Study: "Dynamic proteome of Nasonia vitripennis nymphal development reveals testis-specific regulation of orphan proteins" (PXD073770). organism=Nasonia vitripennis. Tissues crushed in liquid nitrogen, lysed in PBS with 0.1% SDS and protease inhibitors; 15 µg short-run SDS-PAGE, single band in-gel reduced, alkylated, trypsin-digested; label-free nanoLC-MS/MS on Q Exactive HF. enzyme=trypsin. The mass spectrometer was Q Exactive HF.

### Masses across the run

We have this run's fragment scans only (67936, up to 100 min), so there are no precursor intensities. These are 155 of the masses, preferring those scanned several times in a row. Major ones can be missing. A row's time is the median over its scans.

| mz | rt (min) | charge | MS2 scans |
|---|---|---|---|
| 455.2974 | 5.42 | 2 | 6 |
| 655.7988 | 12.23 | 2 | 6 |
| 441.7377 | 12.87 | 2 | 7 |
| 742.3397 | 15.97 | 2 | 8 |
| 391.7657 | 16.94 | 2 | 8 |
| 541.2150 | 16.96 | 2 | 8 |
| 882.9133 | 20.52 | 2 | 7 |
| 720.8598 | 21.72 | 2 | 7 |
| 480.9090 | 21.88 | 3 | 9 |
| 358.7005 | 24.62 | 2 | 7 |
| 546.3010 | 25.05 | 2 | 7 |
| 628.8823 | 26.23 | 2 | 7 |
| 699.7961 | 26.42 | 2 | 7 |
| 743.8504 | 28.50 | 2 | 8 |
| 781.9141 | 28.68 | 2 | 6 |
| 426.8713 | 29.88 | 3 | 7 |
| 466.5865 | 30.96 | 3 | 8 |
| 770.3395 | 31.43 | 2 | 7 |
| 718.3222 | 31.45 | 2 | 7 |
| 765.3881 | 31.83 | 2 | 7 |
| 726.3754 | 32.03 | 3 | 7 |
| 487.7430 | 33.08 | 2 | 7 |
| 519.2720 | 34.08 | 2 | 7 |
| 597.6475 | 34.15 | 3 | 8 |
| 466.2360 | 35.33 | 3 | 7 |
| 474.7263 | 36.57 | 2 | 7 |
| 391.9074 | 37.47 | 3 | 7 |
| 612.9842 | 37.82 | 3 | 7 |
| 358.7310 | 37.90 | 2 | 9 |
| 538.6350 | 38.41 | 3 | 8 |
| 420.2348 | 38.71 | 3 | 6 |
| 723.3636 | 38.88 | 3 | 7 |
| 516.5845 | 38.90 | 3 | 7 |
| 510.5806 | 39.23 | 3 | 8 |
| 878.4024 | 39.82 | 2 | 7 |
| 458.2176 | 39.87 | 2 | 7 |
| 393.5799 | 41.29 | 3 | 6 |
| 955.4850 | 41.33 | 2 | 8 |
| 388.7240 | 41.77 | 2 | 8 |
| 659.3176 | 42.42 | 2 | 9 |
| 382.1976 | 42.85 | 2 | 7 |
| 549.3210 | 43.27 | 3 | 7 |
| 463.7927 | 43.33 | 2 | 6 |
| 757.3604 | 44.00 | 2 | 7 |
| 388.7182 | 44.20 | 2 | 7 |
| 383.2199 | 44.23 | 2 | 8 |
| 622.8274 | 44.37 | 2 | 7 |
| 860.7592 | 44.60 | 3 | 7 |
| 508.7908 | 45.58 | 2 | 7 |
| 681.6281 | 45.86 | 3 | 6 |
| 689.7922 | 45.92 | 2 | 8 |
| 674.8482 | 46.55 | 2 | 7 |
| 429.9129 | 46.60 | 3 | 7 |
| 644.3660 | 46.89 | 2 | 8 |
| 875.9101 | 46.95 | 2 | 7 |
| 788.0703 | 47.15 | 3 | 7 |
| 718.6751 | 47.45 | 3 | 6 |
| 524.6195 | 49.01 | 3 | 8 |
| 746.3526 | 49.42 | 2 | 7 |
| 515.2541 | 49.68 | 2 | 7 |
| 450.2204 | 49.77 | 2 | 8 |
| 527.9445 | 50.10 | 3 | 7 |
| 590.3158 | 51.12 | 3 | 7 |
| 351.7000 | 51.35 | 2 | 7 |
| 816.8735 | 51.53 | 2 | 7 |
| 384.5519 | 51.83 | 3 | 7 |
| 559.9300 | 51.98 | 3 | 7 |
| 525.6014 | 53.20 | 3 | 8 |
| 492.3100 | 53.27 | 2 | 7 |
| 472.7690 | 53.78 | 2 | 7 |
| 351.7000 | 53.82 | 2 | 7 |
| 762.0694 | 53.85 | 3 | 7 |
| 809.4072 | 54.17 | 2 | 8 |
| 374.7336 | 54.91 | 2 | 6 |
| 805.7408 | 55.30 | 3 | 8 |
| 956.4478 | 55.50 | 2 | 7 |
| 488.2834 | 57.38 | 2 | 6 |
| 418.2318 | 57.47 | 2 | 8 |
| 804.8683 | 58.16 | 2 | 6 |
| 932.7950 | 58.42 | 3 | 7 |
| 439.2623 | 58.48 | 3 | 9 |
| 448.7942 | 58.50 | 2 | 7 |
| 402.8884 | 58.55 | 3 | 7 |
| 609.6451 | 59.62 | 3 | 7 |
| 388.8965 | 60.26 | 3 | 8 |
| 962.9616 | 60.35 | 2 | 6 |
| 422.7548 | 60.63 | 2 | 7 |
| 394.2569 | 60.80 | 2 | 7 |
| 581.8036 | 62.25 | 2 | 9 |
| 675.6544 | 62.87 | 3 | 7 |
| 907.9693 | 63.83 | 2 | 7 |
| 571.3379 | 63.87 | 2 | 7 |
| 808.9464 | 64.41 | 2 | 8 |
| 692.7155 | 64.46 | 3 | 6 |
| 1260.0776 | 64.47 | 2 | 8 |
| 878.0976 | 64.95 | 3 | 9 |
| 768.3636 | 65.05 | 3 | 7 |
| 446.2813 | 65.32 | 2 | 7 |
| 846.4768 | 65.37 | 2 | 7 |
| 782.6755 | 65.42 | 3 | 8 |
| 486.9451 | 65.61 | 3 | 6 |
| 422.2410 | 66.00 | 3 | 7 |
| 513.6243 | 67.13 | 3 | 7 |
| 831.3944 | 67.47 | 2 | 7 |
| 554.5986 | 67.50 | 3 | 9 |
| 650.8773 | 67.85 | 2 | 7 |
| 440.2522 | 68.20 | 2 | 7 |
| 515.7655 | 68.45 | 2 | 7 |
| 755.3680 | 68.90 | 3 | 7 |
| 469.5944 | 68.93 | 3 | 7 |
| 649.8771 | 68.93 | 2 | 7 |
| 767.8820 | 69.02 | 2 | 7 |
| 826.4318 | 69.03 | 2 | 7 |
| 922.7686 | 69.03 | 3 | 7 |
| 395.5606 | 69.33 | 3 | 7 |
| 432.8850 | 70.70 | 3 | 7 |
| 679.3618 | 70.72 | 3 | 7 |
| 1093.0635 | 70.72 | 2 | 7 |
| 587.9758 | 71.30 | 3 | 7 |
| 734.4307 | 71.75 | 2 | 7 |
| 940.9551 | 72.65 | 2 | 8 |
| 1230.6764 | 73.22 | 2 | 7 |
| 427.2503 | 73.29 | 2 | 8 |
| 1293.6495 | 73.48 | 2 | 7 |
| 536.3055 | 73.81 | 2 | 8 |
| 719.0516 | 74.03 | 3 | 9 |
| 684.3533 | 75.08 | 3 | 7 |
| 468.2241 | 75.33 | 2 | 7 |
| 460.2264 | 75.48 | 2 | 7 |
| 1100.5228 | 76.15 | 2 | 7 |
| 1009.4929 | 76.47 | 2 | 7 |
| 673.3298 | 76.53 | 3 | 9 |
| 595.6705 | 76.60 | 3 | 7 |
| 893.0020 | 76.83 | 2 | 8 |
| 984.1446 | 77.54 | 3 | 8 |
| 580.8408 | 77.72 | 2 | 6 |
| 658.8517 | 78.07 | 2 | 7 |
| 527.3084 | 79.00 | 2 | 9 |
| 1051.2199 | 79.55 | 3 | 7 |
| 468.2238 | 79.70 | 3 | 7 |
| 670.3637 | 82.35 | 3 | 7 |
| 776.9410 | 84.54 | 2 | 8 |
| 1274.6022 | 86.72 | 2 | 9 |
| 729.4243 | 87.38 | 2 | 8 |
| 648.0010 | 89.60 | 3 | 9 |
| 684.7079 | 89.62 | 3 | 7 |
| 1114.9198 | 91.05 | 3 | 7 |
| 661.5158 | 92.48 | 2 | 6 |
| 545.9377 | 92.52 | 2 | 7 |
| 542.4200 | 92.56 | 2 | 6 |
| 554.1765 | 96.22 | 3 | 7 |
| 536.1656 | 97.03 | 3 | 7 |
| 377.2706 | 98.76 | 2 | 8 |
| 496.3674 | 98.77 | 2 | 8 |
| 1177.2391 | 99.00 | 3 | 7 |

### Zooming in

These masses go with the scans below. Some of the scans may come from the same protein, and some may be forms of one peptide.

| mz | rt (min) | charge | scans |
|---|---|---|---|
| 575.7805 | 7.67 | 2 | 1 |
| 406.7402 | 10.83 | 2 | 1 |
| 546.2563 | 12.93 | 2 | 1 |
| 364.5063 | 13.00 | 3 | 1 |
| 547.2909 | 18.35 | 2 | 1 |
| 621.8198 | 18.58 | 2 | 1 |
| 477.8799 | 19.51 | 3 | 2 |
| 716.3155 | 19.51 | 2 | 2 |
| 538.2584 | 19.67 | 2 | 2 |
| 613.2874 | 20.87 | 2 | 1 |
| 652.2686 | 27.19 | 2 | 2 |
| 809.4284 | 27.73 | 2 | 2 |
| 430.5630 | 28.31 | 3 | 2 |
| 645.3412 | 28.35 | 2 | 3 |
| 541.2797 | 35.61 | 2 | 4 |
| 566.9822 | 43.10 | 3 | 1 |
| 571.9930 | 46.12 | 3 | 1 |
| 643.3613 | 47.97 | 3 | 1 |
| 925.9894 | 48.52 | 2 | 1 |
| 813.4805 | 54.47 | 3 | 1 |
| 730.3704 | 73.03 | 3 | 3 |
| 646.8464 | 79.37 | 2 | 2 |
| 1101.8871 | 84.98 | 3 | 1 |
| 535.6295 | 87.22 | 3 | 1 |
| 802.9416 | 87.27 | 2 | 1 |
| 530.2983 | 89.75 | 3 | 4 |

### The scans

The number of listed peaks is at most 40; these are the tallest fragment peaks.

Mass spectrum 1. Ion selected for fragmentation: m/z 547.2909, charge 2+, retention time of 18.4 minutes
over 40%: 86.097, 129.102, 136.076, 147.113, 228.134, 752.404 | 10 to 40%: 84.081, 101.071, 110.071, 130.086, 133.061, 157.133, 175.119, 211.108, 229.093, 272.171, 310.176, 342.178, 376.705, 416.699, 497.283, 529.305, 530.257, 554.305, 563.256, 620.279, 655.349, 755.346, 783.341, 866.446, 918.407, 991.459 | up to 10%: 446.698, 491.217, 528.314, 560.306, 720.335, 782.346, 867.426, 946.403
Proposed peptide: INNPTGPQPR - near certain
Protein: Fibronectin type-III domain-containing protein (A0A7M7Q8H9)
Ion assignments: 86.097 imm(L/I), 101.071 imm(Q), 175.119 y1, 211.108 b2-NH3, 228.134 b2, 272.171 y2, 342.178 b3, 376.705 y7++, 497.283 y4, 554.305 y5, 655.349 y6, 752.404 y7, 866.446 y8

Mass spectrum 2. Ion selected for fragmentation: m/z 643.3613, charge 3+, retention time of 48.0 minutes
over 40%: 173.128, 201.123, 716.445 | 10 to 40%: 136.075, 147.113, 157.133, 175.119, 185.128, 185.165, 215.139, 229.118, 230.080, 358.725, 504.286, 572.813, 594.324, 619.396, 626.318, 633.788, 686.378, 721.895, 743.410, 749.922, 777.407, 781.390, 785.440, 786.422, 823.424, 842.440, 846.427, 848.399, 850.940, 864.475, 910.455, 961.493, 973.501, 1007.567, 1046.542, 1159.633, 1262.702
Proposed peptide: SLSAAHVDTTTKPAIIFR - very likely
Protein: Fibronectin type-III domain-containing protein (A0A7M7Q8H9)
Ion assignments: 157.133 int AI-CO, 173.128 a2, 175.119 y1, 185.128 int AI, 201.123 b2, 358.725 y6++, 619.396 y5, 716.445 y6, 749.922 y13++, 781.390 b8, 785.440 y14++, 864.475 y16++, 1262.702 y11

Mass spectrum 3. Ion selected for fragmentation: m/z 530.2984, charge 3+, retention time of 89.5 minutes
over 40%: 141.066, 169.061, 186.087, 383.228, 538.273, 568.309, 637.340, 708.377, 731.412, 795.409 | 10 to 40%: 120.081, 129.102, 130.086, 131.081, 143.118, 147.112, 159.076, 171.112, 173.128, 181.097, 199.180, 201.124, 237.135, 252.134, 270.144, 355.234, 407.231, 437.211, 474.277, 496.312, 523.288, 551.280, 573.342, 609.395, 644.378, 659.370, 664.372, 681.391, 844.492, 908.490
Proposed peptide: ANPTALLLSAVMM[Oxidation]LK - very likely
Protein: Isocitrate dehydrogenase [NAD] subunit, mitochondrial (100115212, A0A7M7Q8T7)
Ion assignments: 129.102 y1-H2O, 130.086 y1-NH3, 131.081 int SA-CO, 141.066 int SA-H2O, 143.118 int AV-CO, 147.112 y1, 159.076 int SA, 169.061 b2-NH3, 171.112 int AV, 173.128 int LS-CO, 186.087 b2, 201.124 int LS, 252.134 int PTA-H2O, 270.144 int PTA, 383.228 int PTAL, 407.231 y3, 437.211 b5-H2O, 496.312 int PTALL, 538.273 y4, 551.280 b6-NH3, 568.309 b6, 573.342 y5-CH4SO, 609.395 int PTALLL, 637.340 y5, 644.378 y6-CH4SO, 664.372 b7-NH3, 681.391 b7, 708.377 y6, 731.412 y7-CH4SO, 795.409 y7, 844.492 y8-CH4SO, 908.490 y8

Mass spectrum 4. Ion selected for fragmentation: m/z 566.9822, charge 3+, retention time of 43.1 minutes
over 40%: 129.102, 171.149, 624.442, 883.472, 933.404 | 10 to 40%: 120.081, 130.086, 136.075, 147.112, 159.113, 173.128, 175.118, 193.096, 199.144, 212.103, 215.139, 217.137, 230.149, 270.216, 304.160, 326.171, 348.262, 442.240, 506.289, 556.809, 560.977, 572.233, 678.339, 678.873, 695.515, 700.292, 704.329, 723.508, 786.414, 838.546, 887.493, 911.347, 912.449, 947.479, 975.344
Proposed peptide: QTIMITKPGGNGGLVGR - very likely
Protein: Fibronectin type-III domain-containing protein (A0A7M7Q8H9)
Ion assignments: 175.118 y1, 212.103 b2-H2O, 326.171 b3-NH3, 442.240 y10++, 506.289 y11++, 556.809 y12++, 560.977 prec-H2O+++, 678.873 y14++, 786.414 y9, 883.472 y10

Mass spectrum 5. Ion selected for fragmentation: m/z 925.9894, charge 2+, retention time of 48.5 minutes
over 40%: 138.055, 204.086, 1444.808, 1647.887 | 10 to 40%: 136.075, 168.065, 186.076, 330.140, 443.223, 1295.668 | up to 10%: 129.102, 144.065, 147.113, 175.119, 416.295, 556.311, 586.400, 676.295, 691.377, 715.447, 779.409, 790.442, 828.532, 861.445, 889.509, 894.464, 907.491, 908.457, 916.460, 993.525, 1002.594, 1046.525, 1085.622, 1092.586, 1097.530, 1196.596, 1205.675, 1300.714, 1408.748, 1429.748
Proposed peptide: SNQIIVVTTGSGLR, carrying O-linked sugar of composition HexNAc2 (+406.159 Da) at an undetermined site - very likely
Protein: Fibronectin type-III domain-containing protein (A0A7M7Q8H9)
Ion assignments: 138.055 HexNAc fragment, 144.065 HexNAc fragment, 168.065 HexNAc-2H2O, 175.119 y1, 186.076 HexNAc-H2O, 204.086 HexNAc, 330.140 b3, 443.223 b4, 556.311 b5, 691.377 y7, 790.442 y8, 889.509 y9, 1002.594 y10, 1444.808 Y0, 1647.887 Y1

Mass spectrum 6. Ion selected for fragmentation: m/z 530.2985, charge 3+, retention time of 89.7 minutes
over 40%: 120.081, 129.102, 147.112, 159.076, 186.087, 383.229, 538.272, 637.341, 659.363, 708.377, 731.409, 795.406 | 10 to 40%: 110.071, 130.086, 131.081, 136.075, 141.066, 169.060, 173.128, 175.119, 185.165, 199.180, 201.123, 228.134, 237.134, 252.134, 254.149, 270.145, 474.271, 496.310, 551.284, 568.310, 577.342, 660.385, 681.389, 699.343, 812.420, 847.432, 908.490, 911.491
Same precursor as scan 3 and at about the same time. Recurring here: that scan's b6, b7, y1, y4, y5, y6, y7 and y8.
Proposed peptide: ANPTALLLSAVMM[Oxidation]LK - toss-up; alternatively ANPTALLLSAVM[Oxidation]MLK - toss-up
Positional isomers that this scan does not fully resolve.
Protein: Isocitrate dehydrogenase [NAD] subunit, mitochondrial (100115212, A0A7M7Q8T7)
Ion assignments for the leading candidate: 129.102 y1-H2O, 130.086 y1-NH3, 147.112 y1, 169.060 b2-NH3, 186.087 b2, 252.134 int PTA-H2O, 270.145 int PTA, 383.229 int PTAL, 474.271 y4-CH4SO, 496.310 int PTALL, 538.272 y4, 551.284 b6-NH3, 568.310 b6, 637.341 y5, 681.389 b7, 708.377 y6, 731.409 y7-CH4SO, 795.406 y7, 908.490 y8

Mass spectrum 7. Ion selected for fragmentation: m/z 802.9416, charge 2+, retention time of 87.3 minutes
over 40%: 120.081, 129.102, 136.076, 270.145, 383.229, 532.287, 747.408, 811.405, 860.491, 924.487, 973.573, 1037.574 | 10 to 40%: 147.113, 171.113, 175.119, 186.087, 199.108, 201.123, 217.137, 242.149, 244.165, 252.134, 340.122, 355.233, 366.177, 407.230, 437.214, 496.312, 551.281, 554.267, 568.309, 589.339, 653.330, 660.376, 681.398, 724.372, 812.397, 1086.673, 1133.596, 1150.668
Compared with scan 3, the neutral mass is about 16.00 Da heavier. Recurring here: scan 3's b2, b6, b7, y1 and y3. Shifted by that mass: that scan's y4 to 554.267, y5 to 653.330, y6 to 724.372, y7 to 811.405, y8 to 924.487.
Proposed peptide: ANPTALLLSAVM[Oxidation]M[Oxidation]LK - near certain
Protein: Isocitrate dehydrogenase [NAD] subunit, mitochondrial (100115212, A0A7M7Q8T7)
Ion assignments: 129.102 y1-H2O, 147.113 y1, 186.087 b2, 252.134 int PTA-H2O, 270.145 int PTA, 366.177 b4-H2O, 383.229 int PTAL, 407.230 y3, 437.214 b5-H2O, 496.312 int PTALL, 551.281 b6-NH3, 554.267 y4, 568.309 b6, 589.339 y5-CH4SO, 653.330 y5, 660.376 y6-CH4SO, 681.398 b7, 724.372 y6, 747.408 y7-CH4SO, 811.405 y7, 860.491 y8-CH4SO, 924.487 y8, 973.573 y9-CH4SO, 1037.574 y9

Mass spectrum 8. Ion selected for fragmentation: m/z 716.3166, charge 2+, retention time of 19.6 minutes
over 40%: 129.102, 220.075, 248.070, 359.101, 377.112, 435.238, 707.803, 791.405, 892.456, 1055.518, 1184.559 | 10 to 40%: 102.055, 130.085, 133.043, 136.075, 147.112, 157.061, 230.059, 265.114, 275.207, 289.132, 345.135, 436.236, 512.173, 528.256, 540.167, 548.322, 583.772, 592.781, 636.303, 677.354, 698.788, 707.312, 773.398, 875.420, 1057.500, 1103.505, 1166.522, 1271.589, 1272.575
Proposed peptide: C[Carbamidomethyl]SEYTNEIC[Carbamidomethyl]KK - near certain
Protein: Isocitrate dehydrogenase [NAD] subunit, mitochondrial (100115212, A0A7M7Q8T7)
Ion assignments: 102.055 imm(E), 129.102 y1-H2O, 130.085 y1-NH3, 133.043 a1, 136.075 imm(Y), 147.112 y1, 220.075 a2, 230.059 b2-H2O, 248.070 b2, 275.207 y2, 289.132 int C[Carbamidomethyl]K, 359.101 b3-H2O, 377.112 b3, 435.238 y3, 528.256 y8++, 548.322 y4, 583.772 y9-H2O++, 592.781 y9++, 636.303 y10++, 707.312 prec-H2O++, 707.803 prec-NH3++, 773.398 y6-H2O, 791.405 y6, 875.420 y7-NH3, 892.456 y7, 1055.518 y8, 1184.559 y9, 1271.589 y10

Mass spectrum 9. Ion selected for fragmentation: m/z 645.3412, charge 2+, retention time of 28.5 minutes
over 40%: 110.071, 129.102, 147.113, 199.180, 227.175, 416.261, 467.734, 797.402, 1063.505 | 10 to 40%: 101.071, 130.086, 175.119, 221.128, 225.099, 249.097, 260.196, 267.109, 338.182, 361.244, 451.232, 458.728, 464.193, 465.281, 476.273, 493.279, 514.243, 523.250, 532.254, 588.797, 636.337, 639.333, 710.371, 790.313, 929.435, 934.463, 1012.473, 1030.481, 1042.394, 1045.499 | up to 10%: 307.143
Proposed peptide: IIEHSAYDTIK - near certain
Protein: Isocitrate dehydrogenase [NAD] subunit, mitochondrial (100115212, A0A7M7Q8T7)
Ion assignments: 110.071 imm(H), 129.102 y1-H2O, 130.086 y1-NH3, 147.113 y1, 199.180 a2, 225.099 int HS, 227.175 b2, 249.097 int EH-H2O, 260.196 y2, 267.109 int EH, 361.244 y3, 458.728 y8-H2O++, 465.281 a4, 467.734 y8++, 476.273 y4, 493.279 b4, 523.250 y9-H2O++, 532.254 y9++, 588.797 y10++, 636.337 prec-H2O++, 639.333 y5, 710.371 y6, 797.402 y7, 929.435 b8, 934.463 y8, 1012.473 b9-H2O, 1030.481 b9, 1045.499 y9-H2O, 1063.505 y9

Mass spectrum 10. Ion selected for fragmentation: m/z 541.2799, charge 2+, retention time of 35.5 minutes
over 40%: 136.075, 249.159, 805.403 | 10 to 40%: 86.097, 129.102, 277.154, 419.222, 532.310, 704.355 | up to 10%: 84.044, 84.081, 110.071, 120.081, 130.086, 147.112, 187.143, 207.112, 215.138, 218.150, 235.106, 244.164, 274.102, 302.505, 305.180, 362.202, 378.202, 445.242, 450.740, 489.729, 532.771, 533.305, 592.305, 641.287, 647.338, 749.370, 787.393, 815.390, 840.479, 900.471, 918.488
Proposed peptide: YLTGDLGGSAK - near certain
Protein: Isocitrate dehydrogenase [NAD] subunit, mitochondrial (100115212, A0A7M7Q8T7)
Ion assignments: 84.081 imm(K-NH3), 86.097 imm(L/I), 129.102 y1-H2O, 130.086 y1-NH3, 136.075 imm(Y), 147.112 y1, 187.143 int LT-CO, 215.138 int LT, 218.150 y2, 249.159 a2, 274.102 int TGD, 277.154 b2, 305.180 y3, 362.202 y4, 378.202 b3, 419.222 y5, 450.740 y10-H2O++, 532.310 y6, 532.771 prec-NH3++, 647.338 y7, 704.355 y8, 787.393 y9-H2O, 805.403 y9, 900.471 y10-H2O, 918.488 y10

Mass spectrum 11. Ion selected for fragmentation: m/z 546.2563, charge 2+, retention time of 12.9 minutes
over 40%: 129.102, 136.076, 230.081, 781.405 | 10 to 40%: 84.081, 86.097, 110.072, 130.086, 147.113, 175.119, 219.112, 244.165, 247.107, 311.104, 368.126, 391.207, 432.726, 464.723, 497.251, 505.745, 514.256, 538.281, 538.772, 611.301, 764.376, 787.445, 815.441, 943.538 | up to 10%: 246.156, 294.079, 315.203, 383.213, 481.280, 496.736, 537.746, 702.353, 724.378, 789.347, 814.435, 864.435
Proposed peptide: YM[Oxidation]GLNNHAR - near certain
Protein: Isocitrate dehydrogenase [NAD] subunit, mitochondrial (100115212, A0A7M7Q8T7)
Ion assignments: 86.097 imm(L/I), 110.072 imm(H), 136.076 imm(Y), 175.119 y1, 246.156 y2, 247.107 b2-CH4SO, 311.104 b2, 368.126 b3, 383.213 y3, 391.207 y7++, 432.726 y8-CH4SO++, 464.723 y8++, 497.251 y4, 514.256 prec-CH4SO++, 537.746 prec-NH3++, 611.301 y5, 724.378 y6, 764.376 y7-NH3, 781.405 y7

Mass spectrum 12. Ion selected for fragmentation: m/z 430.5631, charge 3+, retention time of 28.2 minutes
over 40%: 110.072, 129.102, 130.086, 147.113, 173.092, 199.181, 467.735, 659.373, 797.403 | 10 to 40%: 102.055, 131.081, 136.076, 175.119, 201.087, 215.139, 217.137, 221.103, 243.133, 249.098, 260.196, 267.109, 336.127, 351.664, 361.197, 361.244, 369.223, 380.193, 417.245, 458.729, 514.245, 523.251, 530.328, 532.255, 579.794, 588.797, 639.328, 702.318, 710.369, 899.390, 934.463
Same neutral mass as scan 9, in a different charge state and at about the same time. Recurring here: that scan's y3, y5, y6, y7, y8, y8++, y9++ and y10++.
Proposed peptide: IIEHSAYDTIK - near certain
Protein: Isocitrate dehydrogenase [NAD] subunit, mitochondrial (100115212, A0A7M7Q8T7)
Ion assignments: 102.055 imm(E), 110.072 imm(H), 129.102 y1-H2O, 130.086 y1-NH3, 136.076 imm(Y), 147.113 y1, 199.181 a2, 215.139 int TI, 243.133 int IE, 249.098 int EH-H2O, 260.196 y2, 267.109 int EH, 361.244 y3, 380.193 int IEH, 458.729 y8-H2O++, 467.735 y8++, 523.251 y9-H2O++, 532.255 y9++, 579.794 y10-H2O++, 588.797 y10++, 639.328 y5, 710.369 y6, 797.403 y7, 934.463 y8

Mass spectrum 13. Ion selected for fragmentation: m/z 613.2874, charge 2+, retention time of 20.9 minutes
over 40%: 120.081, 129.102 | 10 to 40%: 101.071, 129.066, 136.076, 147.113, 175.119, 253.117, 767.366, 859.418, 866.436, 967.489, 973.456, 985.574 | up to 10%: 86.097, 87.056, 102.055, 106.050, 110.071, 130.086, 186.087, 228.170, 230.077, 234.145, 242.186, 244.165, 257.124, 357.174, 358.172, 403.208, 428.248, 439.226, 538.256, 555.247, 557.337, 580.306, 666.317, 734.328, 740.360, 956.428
Proposed peptide: VKAETTNDNFS - near certain
Protein: Fibronectin type-III domain-containing protein (A0A7M7Q8H9)
Ion assignments: 87.056 imm(N), 102.055 imm(E), 106.050 y1, 120.081 imm(F), 228.170 b2, 253.117 y2, 428.248 b4, 555.247 y10-NH3++, 859.418 b8, 956.428 b9-NH3, 973.456 b9
Looks chimeric with: AGQTVTNNGFSK (2+), giving 129.066 b2, 147.113 y1, 234.145 y2, 257.124 b3, 358.172 b4, 666.317 y6, 767.366 y7, 866.436 y8

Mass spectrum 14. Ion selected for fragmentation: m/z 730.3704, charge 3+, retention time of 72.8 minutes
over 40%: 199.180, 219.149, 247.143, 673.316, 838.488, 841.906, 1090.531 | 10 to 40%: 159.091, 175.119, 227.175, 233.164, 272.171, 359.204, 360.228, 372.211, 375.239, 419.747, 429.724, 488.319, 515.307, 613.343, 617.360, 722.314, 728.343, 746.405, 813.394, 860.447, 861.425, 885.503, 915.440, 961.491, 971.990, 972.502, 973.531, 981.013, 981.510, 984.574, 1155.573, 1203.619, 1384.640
Proposed peptide: VFLFGGLANDSDDPKNNIPR - near certain
Protein: Fibronectin type-III domain-containing protein (A0A7M7Q8H9)
Ion assignments: 175.119 y1, 219.149 a2, 247.143 b2, 272.171 y2, 360.228 b3, 419.747 y7++, 613.343 y5, 728.343 y13++, 813.394 y15++, 838.488 y7, 841.906 y16++, 915.440 y17++, 971.990 y18++, 1155.573 y10, 1384.640 y12
Looks chimeric with: LLSLTDKNVLETNEELSIR (3+), giving 227.175 b2, 488.319 y4, 617.360 y5, 746.405 y6, 860.447 y7, 885.503 b8, 961.491 y8, 984.574 b9, 1090.531 y9, 1203.619 y10

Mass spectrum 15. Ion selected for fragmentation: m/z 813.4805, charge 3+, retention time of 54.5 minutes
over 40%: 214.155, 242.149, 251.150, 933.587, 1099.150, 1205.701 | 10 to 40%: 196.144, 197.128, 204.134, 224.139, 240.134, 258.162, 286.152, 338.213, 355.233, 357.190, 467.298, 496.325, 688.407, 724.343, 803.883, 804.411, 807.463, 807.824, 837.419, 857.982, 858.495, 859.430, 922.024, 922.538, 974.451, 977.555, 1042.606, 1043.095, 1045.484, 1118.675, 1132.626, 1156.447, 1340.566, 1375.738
Proposed peptide: QIILQKPGQNISGQPQIVHLVK - very likely
Protein: Fibronectin type-III domain-containing protein (A0A7M7Q8H9)
Ion assignments: 214.155 a2, 224.139 b2-H2O, 242.149 b2, 251.150 int HL, 338.213 b3-NH3, 355.233 b3, 467.298 y8++, 496.325 y4, 807.463 prec-H2O+++, 857.982 y16++, 922.024 y17++, 922.538 b17++, 933.587 y8, 977.555 y18-NH3++, 1042.606 y19++, 1099.150 y20++, 1118.675 y10, 1205.701 y11

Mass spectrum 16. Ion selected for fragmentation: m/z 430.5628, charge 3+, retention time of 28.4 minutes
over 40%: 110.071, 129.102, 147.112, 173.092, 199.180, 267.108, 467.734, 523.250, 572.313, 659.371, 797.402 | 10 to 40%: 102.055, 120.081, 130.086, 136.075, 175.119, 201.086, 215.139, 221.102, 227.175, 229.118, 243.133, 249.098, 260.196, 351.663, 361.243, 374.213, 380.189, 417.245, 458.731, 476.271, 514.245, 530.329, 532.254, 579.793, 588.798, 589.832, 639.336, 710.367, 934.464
Same precursor as scan 12 and at about the same time. Shared peaks include that scan's y3, y5, y6, y7, y8, y8++, y9++ and y10++.
Proposed peptide: IIEHSAYDTIK - near certain
Protein: Isocitrate dehydrogenase [NAD] subunit, mitochondrial (100115212, A0A7M7Q8T7)
Ion assignments: 102.055 imm(E), 110.071 imm(H), 129.102 y1-H2O, 130.086 y1-NH3, 136.075 imm(Y), 147.112 y1, 199.180 a2, 215.139 int TI, 227.175 b2, 243.133 int IE, 249.098 int EH-H2O, 260.196 y2, 267.108 int EH, 361.243 y3, 380.189 int IEH, 458.731 y8-H2O++, 467.734 y8++, 476.271 y4, 523.250 y9-H2O++, 532.254 y9++, 579.793 y10-H2O++, 588.798 y10++, 639.336 y5, 710.367 y6, 797.402 y7, 934.464 y8

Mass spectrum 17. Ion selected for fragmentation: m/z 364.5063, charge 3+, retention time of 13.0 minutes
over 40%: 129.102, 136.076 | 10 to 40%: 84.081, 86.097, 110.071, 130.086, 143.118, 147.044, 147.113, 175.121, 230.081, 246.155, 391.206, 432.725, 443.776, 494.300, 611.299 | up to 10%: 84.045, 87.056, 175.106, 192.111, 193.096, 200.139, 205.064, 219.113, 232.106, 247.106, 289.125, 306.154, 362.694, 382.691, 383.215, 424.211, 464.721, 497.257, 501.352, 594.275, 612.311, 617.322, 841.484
Same neutral mass as scan 11, at another charge and at about the same time. Recurring here: that scan's y1, y2, y3, y4, y5, y7++ and y8++.
Proposed peptide: YM[Oxidation]GLNNHAR - near certain
Protein: Isocitrate dehydrogenase [NAD] subunit, mitochondrial (100115212, A0A7M7Q8T7)
Ion assignments: 86.097 imm(L/I), 87.056 imm(N), 110.071 imm(H), 136.076 imm(Y), 175.121 y1, 192.111 y3++, 205.064 int M[Oxidation]G, 246.155 y2, 247.106 b2-CH4SO, 306.154 y5++, 362.694 y6++, 382.691 y7-NH3++, 383.215 y3, 391.206 y7++, 432.725 y8-CH4SO++, 464.721 y8++, 497.257 y4, 594.275 y5-NH3, 611.299 y5

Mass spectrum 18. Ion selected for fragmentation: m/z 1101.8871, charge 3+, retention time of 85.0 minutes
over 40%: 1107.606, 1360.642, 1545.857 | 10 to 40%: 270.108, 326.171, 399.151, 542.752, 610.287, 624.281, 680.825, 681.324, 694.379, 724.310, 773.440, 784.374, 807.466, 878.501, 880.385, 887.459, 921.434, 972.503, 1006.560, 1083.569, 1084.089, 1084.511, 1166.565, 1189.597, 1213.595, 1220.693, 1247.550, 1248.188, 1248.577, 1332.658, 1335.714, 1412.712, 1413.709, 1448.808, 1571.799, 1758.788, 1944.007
Proposed peptide: GHNFTVQHYYLPGDEPLDITQALTADLFK - near certain
Protein: Fibronectin type-III domain-containing protein (A0A7M7Q8H9)
Ion assignments: 270.108 int PGD, 326.171 int PLD, 399.151 int PGDE, 542.752 b9++, 624.281 b10++, 680.825 b11++, 681.324 b11++ isotope, 694.379 y6, 773.440 y14++, 784.374 b7, 807.466 y7, 878.501 y8, 921.434 b8, 972.503 y18++, 1006.560 y9, 1084.511 b9, 1107.606 y10, 1220.693 y11, 1247.550 b10, 1332.658 a11, 1335.714 y12, 1360.642 b11, 1448.808 y13, 1545.857 y14, 1758.788 b15, 1944.007 y18

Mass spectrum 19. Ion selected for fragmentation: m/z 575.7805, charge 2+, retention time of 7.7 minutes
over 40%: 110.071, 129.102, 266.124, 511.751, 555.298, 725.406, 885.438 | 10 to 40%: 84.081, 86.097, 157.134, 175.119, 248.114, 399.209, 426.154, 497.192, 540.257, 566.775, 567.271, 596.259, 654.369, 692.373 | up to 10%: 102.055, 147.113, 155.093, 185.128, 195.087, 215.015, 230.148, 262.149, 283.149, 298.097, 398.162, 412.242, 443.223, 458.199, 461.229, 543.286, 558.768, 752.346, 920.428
Proposed peptide: AGHC[Carbamidomethyl]AVGVHSR - near certain
Protein: Fibronectin type-III domain-containing protein (A0A7M7Q8H9)
Ion assignments: 110.071 imm(H), 175.119 y1, 195.087 int GH, 248.114 b3-H2O, 262.149 y2, 266.124 b3, 298.097 int HC[Carbamidomethyl], 398.162 a4, 399.209 y3, 426.154 b4, 443.223 y8++, 497.192 b5, 511.751 y9++, 540.257 y10++, 555.298 y5, 566.775 prec-H2O++, 567.271 prec-NH3++, 596.259 b6, 654.369 y6, 725.406 y7, 752.346 b8, 885.438 y8

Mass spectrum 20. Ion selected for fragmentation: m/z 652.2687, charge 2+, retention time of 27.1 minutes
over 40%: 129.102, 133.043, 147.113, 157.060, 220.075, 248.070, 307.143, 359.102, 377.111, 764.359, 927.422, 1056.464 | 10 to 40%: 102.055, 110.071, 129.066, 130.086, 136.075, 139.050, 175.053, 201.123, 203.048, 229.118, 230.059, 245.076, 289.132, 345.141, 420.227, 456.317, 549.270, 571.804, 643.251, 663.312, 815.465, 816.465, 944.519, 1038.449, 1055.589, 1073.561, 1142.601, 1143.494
Relative to scan 8, this peptide measures about 128.10 Da lighter. The peaks in common include that scan's b2, b3 and y1. Moved by the same mass: scan 8's y3 to 307.143 (y2 here), y4 to 420.227 (y3 here), y6 to 663.312 (y5 here), y7 to 764.359 (y6 here), y8 to 927.422 (y7 here).
Proposed peptide: C[Carbamidomethyl]SEYTNEIC[Carbamidomethyl]K - near certain
Protein: Isocitrate dehydrogenase [NAD] subunit, mitochondrial (100115212, A0A7M7Q8T7)
Ion assignments: 102.055 imm(E), 129.102 y1-H2O, 130.086 y1-NH3, 133.043 a1, 136.075 imm(Y), 147.113 y1, 220.075 a2, 230.059 b2-H2O, 248.070 b2, 289.132 y2-H2O, 307.143 y2, 345.141 int TNE, 359.102 b3-H2O, 377.111 b3, 420.227 y3, 549.270 y4, 663.312 y5, 764.359 y6, 927.422 y7, 1038.449 y8-H2O, 1056.464 y8, 1143.494 y9

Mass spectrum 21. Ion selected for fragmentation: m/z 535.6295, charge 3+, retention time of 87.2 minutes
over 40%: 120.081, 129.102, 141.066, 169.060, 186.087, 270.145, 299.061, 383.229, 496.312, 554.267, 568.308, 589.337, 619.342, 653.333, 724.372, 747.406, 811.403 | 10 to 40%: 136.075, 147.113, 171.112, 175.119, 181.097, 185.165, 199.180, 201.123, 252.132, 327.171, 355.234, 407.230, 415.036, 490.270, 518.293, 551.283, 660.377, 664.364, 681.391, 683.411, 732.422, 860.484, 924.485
Same neutral mass as scan 7, in a different charge state and at about the same time. Shared peaks include that scan's b7, y1, y3, y4, y5, y6, y7 and y8.
Proposed peptide: ANPTALLLSAVM[Oxidation]M[Oxidation]LK - near certain
Protein: Isocitrate dehydrogenase [NAD] subunit, mitochondrial (100115212, A0A7M7Q8T7)
Ion assignments: 129.102 y1-H2O, 147.113 y1, 169.060 b2-NH3, 186.087 b2, 252.132 int PTA-H2O, 270.145 int PTA, 327.171 y5++, 383.229 int PTAL, 407.230 y3, 490.270 y4-CH4SO, 496.312 int PTALL, 551.283 b6-NH3, 554.267 y4, 568.308 b6, 589.337 y5-CH4SO, 653.333 y5, 660.377 y6-CH4SO, 664.364 b7-NH3, 681.391 b7, 724.372 y6, 747.406 y7-CH4SO, 811.403 y7, 860.484 y8-CH4SO, 924.485 y8

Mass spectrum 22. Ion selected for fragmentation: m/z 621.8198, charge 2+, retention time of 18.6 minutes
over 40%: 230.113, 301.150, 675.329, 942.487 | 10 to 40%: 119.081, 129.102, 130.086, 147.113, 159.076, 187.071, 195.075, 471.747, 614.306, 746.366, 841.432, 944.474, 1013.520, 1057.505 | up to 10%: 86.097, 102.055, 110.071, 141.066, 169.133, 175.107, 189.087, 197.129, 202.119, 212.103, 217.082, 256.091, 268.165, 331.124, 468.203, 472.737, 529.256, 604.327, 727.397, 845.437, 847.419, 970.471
Proposed peptide: TQAPVAPTESNK - near certain
Protein: Fibronectin type-III domain-containing protein (A0A7M7Q8H9)
Ion assignments: 102.055 imm(E), 129.102 y1-H2O, 130.086 y1-NH3, 147.113 y1, 169.133 int PV-CO, 189.087 int ES-CO, 197.129 int PV, 202.119 a2, 212.103 b2-H2O, 217.082 int ES, 230.113 b2, 268.165 int APV, 301.150 b3, 331.124 int ESN, 471.747 y9++, 675.329 y6, 746.366 y7, 845.437 y8, 942.487 y9, 1013.520 y10
Looks chimeric with: GESENIGC[Carbamidomethyl]HIK (2+), giving 187.071 b2, 614.306 y5, 841.432 y7, 970.471 y8, 1057.505 y9

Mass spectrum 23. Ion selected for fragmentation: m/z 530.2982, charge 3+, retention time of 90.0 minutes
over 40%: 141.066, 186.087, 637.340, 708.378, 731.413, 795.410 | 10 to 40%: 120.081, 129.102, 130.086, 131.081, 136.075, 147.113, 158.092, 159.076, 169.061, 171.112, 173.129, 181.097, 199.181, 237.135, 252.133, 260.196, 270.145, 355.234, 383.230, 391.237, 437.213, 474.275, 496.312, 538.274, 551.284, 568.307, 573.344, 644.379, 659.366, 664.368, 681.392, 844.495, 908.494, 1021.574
Same precursor as scan 3. A modification may sit on another residue here, which would move the fragments between the two sites. Recurring here: scan 3's b6, b7, y1, y4, y5, y6, y7 and y8.
Proposed peptide: ANPTALLLSAVM[Oxidation]MLK - very likely
Protein: Isocitrate dehydrogenase [NAD] subunit, mitochondrial (100115212, A0A7M7Q8T7)
Ion assignments: 129.102 y1-H2O, 130.086 y1-NH3, 131.081 int SA-CO, 141.066 int SA-H2O, 147.113 y1, 158.092 a2, 159.076 int SA, 169.061 b2-NH3, 171.112 int AV, 186.087 b2, 252.133 int PTA-H2O, 260.196 y2, 270.145 int PTA, 383.230 int PTAL, 391.237 y3, 437.213 b5-H2O, 474.275 y4-CH4SO, 496.312 int PTALL, 538.274 y4, 551.284 b6-NH3, 568.307 b6, 573.344 y5-CH4SO, 637.340 y5, 644.379 y6-CH4SO, 664.368 b7-NH3, 681.392 b7, 708.378 y6, 731.413 y7-CH4SO, 795.410 y7, 844.495 y8-CH4SO, 908.494 y8, 1021.574 y9

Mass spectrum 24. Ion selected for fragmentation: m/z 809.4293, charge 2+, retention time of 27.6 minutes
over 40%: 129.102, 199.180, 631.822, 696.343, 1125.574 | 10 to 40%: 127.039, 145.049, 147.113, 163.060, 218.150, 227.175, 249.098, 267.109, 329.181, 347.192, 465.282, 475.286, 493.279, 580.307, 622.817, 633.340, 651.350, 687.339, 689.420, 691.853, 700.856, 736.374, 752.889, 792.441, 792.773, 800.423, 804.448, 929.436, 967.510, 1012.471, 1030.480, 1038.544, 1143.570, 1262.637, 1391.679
Compared with scan 9, this peptide measures about 328.18 Da heavier. Shared peaks include scan 9's b2, b4, b8, b9 and y1. Shifted by that mass: that scan's y3 to 689.420 (y6 here), y4 to 804.448 (y7 here), y5 to 967.510 (y8 here), y6 to 1038.544 (y9 here), y7 to 1125.574 (y10 here).
Proposed peptide: IIEHSAYDTIKEAK - near certain
Protein: Isocitrate dehydrogenase [NAD] subunit, mitochondrial (100115212, A0A7M7Q8T7)
Ion assignments: 129.102 y1-H2O, 147.113 y1, 199.180 a2, 218.150 y2, 227.175 b2, 249.098 int EH-H2O, 267.109 int EH, 329.181 y3-H2O, 347.192 y3, 465.282 a4, 475.286 y4, 493.279 b4, 580.307 b5, 622.817 y11-H2O++, 631.822 y11++, 633.340 b6-H2O, 651.350 b6, 687.339 y12-H2O++, 689.420 y6, 691.853 b12-H2O++, 696.343 y12++, 700.856 b12++, 736.374 b13++, 752.889 y13++, 800.423 prec-H2O++, 804.448 y7, 929.436 b8, 967.510 y8, 1012.471 b9-H2O, 1030.480 b9, 1038.544 y9, 1125.574 y10, 1143.570 b10, 1262.637 y11, 1391.679 y12

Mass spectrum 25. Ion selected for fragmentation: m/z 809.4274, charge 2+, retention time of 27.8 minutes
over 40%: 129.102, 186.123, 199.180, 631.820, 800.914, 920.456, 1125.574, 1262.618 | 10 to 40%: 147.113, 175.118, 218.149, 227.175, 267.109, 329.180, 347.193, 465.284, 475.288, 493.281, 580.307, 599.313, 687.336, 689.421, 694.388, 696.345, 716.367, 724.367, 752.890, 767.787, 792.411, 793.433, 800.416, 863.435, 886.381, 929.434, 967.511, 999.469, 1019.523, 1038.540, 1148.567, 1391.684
Same precursor as scan 24 and at about the same time. Shared peaks include that scan's y8, y9, y10, y11, y11++, y12, y12++ and y13++.
Proposed peptide: IIEHSAYDTIKEAK - near certain
Protein: Isocitrate dehydrogenase [NAD] subunit, mitochondrial (100115212, A0A7M7Q8T7)
Ion assignments: 129.102 y1-H2O, 147.113 y1, 199.180 a2, 218.149 y2, 227.175 b2, 267.109 int EH, 329.180 y3-H2O, 347.193 y3, 465.284 a4, 475.288 y4, 493.281 b4, 580.307 b5, 631.820 y11++, 687.336 y12-H2O++, 689.421 y6, 696.345 y12++, 752.890 y13++, 800.416 prec-H2O++, 800.914 prec-NH3++, 929.434 b8, 967.511 y8, 1038.540 y9, 1125.574 y10, 1262.618 y11, 1391.684 y12

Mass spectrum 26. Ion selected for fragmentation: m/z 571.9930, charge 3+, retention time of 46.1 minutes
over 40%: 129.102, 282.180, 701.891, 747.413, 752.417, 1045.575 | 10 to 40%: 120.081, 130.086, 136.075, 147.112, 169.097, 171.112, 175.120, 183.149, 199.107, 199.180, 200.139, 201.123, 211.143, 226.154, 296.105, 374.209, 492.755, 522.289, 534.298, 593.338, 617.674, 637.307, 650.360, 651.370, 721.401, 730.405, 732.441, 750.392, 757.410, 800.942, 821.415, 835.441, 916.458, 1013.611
Proposed peptide: IPTTGAKPLNQGTFLR - near certain
Protein: Fibronectin type-III domain-containing protein (A0A7M7Q8H9)
Ion assignments: 120.081 imm(F), 175.120 y1, 183.149 a2, 211.143 b2, 534.298 y15+++, 593.338 y5, 651.370 y12++, 701.891 y13++, 721.401 y6, 752.417 y14++, 800.942 y15++, 835.441 y7, 1045.575 y9

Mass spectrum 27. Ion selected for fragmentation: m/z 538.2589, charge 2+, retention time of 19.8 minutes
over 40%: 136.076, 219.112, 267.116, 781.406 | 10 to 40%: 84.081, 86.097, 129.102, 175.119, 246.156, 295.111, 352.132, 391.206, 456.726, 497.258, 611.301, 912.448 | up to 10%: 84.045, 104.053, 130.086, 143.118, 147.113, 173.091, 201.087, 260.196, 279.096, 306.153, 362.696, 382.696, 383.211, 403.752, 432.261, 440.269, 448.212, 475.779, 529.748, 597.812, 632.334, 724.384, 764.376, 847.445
Against scan 17, this peptide measures about 15.99 Da lighter. Recurring here: scan 17's y1, y2, y3, y4, y5, y5++, y6++ and y7++. Moved by the same mass, divided by the ion's charge: that scan's y8++ to 456.726.
Proposed peptide: YMGLNNHAR - near certain
Protein: Isocitrate dehydrogenase [NAD] subunit, mitochondrial (100115212, A0A7M7Q8T7)
Ion assignments: 86.097 imm(L/I), 104.053 imm(M), 136.076 imm(Y), 175.119 y1, 246.156 y2, 267.116 a2, 295.111 b2, 306.153 y5++, 352.132 b3, 362.696 y6++, 382.696 y7-NH3++, 383.211 y3, 391.206 y7++, 448.212 y8-NH3++, 456.726 y8++, 497.258 y4, 529.748 prec-NH3++, 611.301 y5, 724.384 y6, 764.376 y7-NH3, 781.406 y7, 912.448 y8

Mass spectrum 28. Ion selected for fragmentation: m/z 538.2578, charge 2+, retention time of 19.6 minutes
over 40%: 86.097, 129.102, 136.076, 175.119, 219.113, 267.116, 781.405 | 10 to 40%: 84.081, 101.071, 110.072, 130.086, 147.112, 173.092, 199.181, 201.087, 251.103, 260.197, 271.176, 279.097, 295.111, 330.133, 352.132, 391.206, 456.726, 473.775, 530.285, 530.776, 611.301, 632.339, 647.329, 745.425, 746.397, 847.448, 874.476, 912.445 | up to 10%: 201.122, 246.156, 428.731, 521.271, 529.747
Same precursor as scan 27 and at about the same time. The peaks in common include that scan's b3, y1, y2, y5, y7, y7++, y8 and y8++.
Proposed peptide: YMGLNNHAR - near certain
Protein: Isocitrate dehydrogenase [NAD] subunit, mitochondrial (100115212, A0A7M7Q8T7)
Ion assignments: 86.097 imm(L/I), 110.072 imm(H), 136.076 imm(Y), 175.119 y1, 246.156 y2, 267.116 a2, 295.111 b2, 352.132 b3, 391.206 y7++, 456.726 y8++, 529.747 prec-NH3++, 611.301 y5, 781.405 y7, 912.445 y8

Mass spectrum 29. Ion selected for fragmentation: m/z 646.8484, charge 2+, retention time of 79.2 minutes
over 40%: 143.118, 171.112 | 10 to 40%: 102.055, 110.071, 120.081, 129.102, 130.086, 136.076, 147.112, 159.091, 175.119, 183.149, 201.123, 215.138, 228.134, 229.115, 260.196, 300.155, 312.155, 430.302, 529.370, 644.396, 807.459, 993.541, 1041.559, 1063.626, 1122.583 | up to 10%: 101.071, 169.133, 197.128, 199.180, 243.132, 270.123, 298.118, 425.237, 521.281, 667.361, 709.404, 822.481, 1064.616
Proposed peptide: AVEWYDVGIIK - near certain
Protein: Fibronectin type-III domain-containing protein (A0A7M7Q8H9)
Ion assignments: 102.055 imm(E), 129.102 y1-H2O, 130.086 y1-NH3, 136.076 imm(Y), 143.118 a2, 147.112 y1, 159.091 imm(W), 171.112 b2, 260.196 y2, 300.155 b3, 430.302 y4, 529.370 y5, 644.396 y6, 807.459 y7, 993.541 y8, 1122.583 y9

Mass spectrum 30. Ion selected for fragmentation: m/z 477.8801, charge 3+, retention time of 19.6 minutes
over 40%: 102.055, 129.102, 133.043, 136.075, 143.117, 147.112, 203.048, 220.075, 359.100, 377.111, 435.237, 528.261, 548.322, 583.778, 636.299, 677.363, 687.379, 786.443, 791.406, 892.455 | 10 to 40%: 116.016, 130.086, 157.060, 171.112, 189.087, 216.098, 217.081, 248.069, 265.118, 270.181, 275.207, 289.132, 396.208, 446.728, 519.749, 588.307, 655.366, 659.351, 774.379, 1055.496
The same neutral mass as scan 8, in a different charge state and at about the same time. The peaks in common include scan 8's y1, y2, y3, y4, y6, y7, y8++ and y10++.
Proposed peptide: C[Carbamidomethyl]SEYTNEIC[Carbamidomethyl]KK - near certain
Protein: Isocitrate dehydrogenase [NAD] subunit, mitochondrial (100115212, A0A7M7Q8T7)
Ion assignments: 102.055 imm(E), 129.102 y1-H2O, 130.086 y1-NH3, 133.043 a1, 136.075 imm(Y), 147.112 y1, 189.087 int SE-CO, 216.098 int TN, 217.081 int SE, 220.075 a2, 248.069 b2, 265.118 int YT, 275.207 y2, 289.132 int C[Carbamidomethyl]K, 359.100 b3-H2O, 377.111 b3, 396.208 y6++, 435.237 y3, 446.728 y7++, 519.749 y8-NH3++, 528.261 y8++, 548.322 y4, 583.778 y9-H2O++, 636.299 y10++, 659.351 y5-H2O, 677.363 y5, 774.379 y6-NH3, 791.406 y6, 892.455 y7

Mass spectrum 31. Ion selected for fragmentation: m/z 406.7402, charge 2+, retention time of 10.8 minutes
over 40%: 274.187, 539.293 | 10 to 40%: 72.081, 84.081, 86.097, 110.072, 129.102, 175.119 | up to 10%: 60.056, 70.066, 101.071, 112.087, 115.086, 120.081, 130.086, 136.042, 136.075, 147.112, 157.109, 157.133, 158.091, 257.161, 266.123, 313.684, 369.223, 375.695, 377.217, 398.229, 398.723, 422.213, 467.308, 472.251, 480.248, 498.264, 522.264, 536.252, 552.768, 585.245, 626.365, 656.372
Proposed peptide: RPVADVR - toss-up
Protein: Fibronectin type-III domain-containing protein (A0A7M7Q8H9), if the peptide is right
Ion assignments: 70.066 imm(P), 72.081 imm(V), 112.087 imm(R-NH3), 157.109 y1-H2O, 158.091 y1-NH3, 175.119 y1, 257.161 y2-NH3, 274.187 y2, 398.229 prec-NH3++, 522.264 b5-NH3, 539.293 b5, 656.372 y6

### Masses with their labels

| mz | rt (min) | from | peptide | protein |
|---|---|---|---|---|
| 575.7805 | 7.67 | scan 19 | AGHC[Carbamidomethyl]AVGVHSR | Fibronectin type-III domain-containing protein (A0A7M7Q8H9) |
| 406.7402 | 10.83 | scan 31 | RPVADVR (only a guess) | Fibronectin type-III domain-containing protein (A0A7M7Q8H9), if the peptide is right |
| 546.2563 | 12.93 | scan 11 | YM[Oxidation]GLNNHAR | Isocitrate dehydrogenase [NAD] subunit, mitochondrial (A0A7M7Q8T7) |
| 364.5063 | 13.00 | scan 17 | YM[Oxidation]GLNNHAR | Isocitrate dehydrogenase [NAD] subunit, mitochondrial (A0A7M7Q8T7) |
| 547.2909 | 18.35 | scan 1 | INNPTGPQPR | Fibronectin type-III domain-containing protein (A0A7M7Q8H9) |
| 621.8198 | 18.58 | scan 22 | TQAPVAPTESNK | Fibronectin type-III domain-containing protein (A0A7M7Q8H9) |
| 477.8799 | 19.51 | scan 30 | C[Carbamidomethyl]SEYTNEIC[Carbamidomethyl]KK | Isocitrate dehydrogenase [NAD] subunit, mitochondrial (A0A7M7Q8T7) |
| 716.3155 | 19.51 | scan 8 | C[Carbamidomethyl]SEYTNEIC[Carbamidomethyl]KK | Isocitrate dehydrogenase [NAD] subunit, mitochondrial (A0A7M7Q8T7) |
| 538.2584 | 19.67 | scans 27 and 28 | YMGLNNHAR | Isocitrate dehydrogenase [NAD] subunit, mitochondrial (A0A7M7Q8T7) |
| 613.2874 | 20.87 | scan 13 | VKAETTNDNFS | Fibronectin type-III domain-containing protein (A0A7M7Q8H9) |
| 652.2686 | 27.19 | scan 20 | C[Carbamidomethyl]SEYTNEIC[Carbamidomethyl]K | Isocitrate dehydrogenase [NAD] subunit, mitochondrial (A0A7M7Q8T7) |
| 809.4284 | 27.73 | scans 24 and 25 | IIEHSAYDTIKEAK | Isocitrate dehydrogenase [NAD] subunit, mitochondrial (A0A7M7Q8T7) |
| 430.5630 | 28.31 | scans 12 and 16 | IIEHSAYDTIK | Isocitrate dehydrogenase [NAD] subunit, mitochondrial (A0A7M7Q8T7) |
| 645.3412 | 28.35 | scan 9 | IIEHSAYDTIK | Isocitrate dehydrogenase [NAD] subunit, mitochondrial (A0A7M7Q8T7) |
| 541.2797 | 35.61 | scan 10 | YLTGDLGGSAK | Isocitrate dehydrogenase [NAD] subunit, mitochondrial (A0A7M7Q8T7) |
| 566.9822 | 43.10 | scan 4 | QTIMITKPGGNGGLVGR | Fibronectin type-III domain-containing protein (A0A7M7Q8H9) |
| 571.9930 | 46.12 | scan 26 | IPTTGAKPLNQGTFLR | Fibronectin type-III domain-containing protein (A0A7M7Q8H9) |
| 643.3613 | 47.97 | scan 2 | SLSAAHVDTTTKPAIIFR | Fibronectin type-III domain-containing protein (A0A7M7Q8H9) |
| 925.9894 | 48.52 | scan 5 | SNQIIVVTTGSGLR plus O-linked sugar of composition HexNAc2 (+406.159 Da), site not determined | Fibronectin type-III domain-containing protein (A0A7M7Q8H9) |
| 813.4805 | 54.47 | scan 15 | QIILQKPGQNISGQPQIVHLVK | Fibronectin type-III domain-containing protein (A0A7M7Q8H9) |
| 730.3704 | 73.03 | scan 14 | VFLFGGLANDSDDPKNNIPR | Fibronectin type-III domain-containing protein (A0A7M7Q8H9) |
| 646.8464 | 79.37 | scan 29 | AVEWYDVGIIK | Fibronectin type-III domain-containing protein (A0A7M7Q8H9) |
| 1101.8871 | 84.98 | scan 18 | GHNFTVQHYYLPGDEPLDITQALTADLFK | Fibronectin type-III domain-containing protein (A0A7M7Q8H9) |
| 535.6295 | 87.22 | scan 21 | ANPTALLLSAVM[Oxidation]M[Oxidation]LK | Isocitrate dehydrogenase [NAD] subunit, mitochondrial (A0A7M7Q8T7) |
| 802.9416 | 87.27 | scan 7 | ANPTALLLSAVM[Oxidation]M[Oxidation]LK | Isocitrate dehydrogenase [NAD] subunit, mitochondrial (A0A7M7Q8T7) |
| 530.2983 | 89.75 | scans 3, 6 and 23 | ANPTALLLSAVMM[Oxidation]LK | Isocitrate dehydrogenase [NAD] subunit, mitochondrial (A0A7M7Q8T7) |

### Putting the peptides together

- Scans 1, 2, 4, 5, 13, 14, 15, 18, 19, 22, 26 and 29: 12 peptides of Fibronectin type-III domain-containing protein (A0A7M7Q8H9). These scans cover residues 11-20, 138-157, 311-321, 628-649, 669-684, 718-748, 1340-1351, 1408-1447, 1567-1584 and 1633-1643 of its 1643 residues. Scan 31 may belong here too.
- Scans 3, 6, 7, 8, 9, 10, 11, 12, 16, 17, 20, 21, 23, 24, 25, 27, 28 and 30: 7 peptides of Isocitrate dehydrogenase [NAD] subunit, mitochondrial (100115212, A0A7M7Q8T7). These scans cover residues 310-369 of its 375 residues.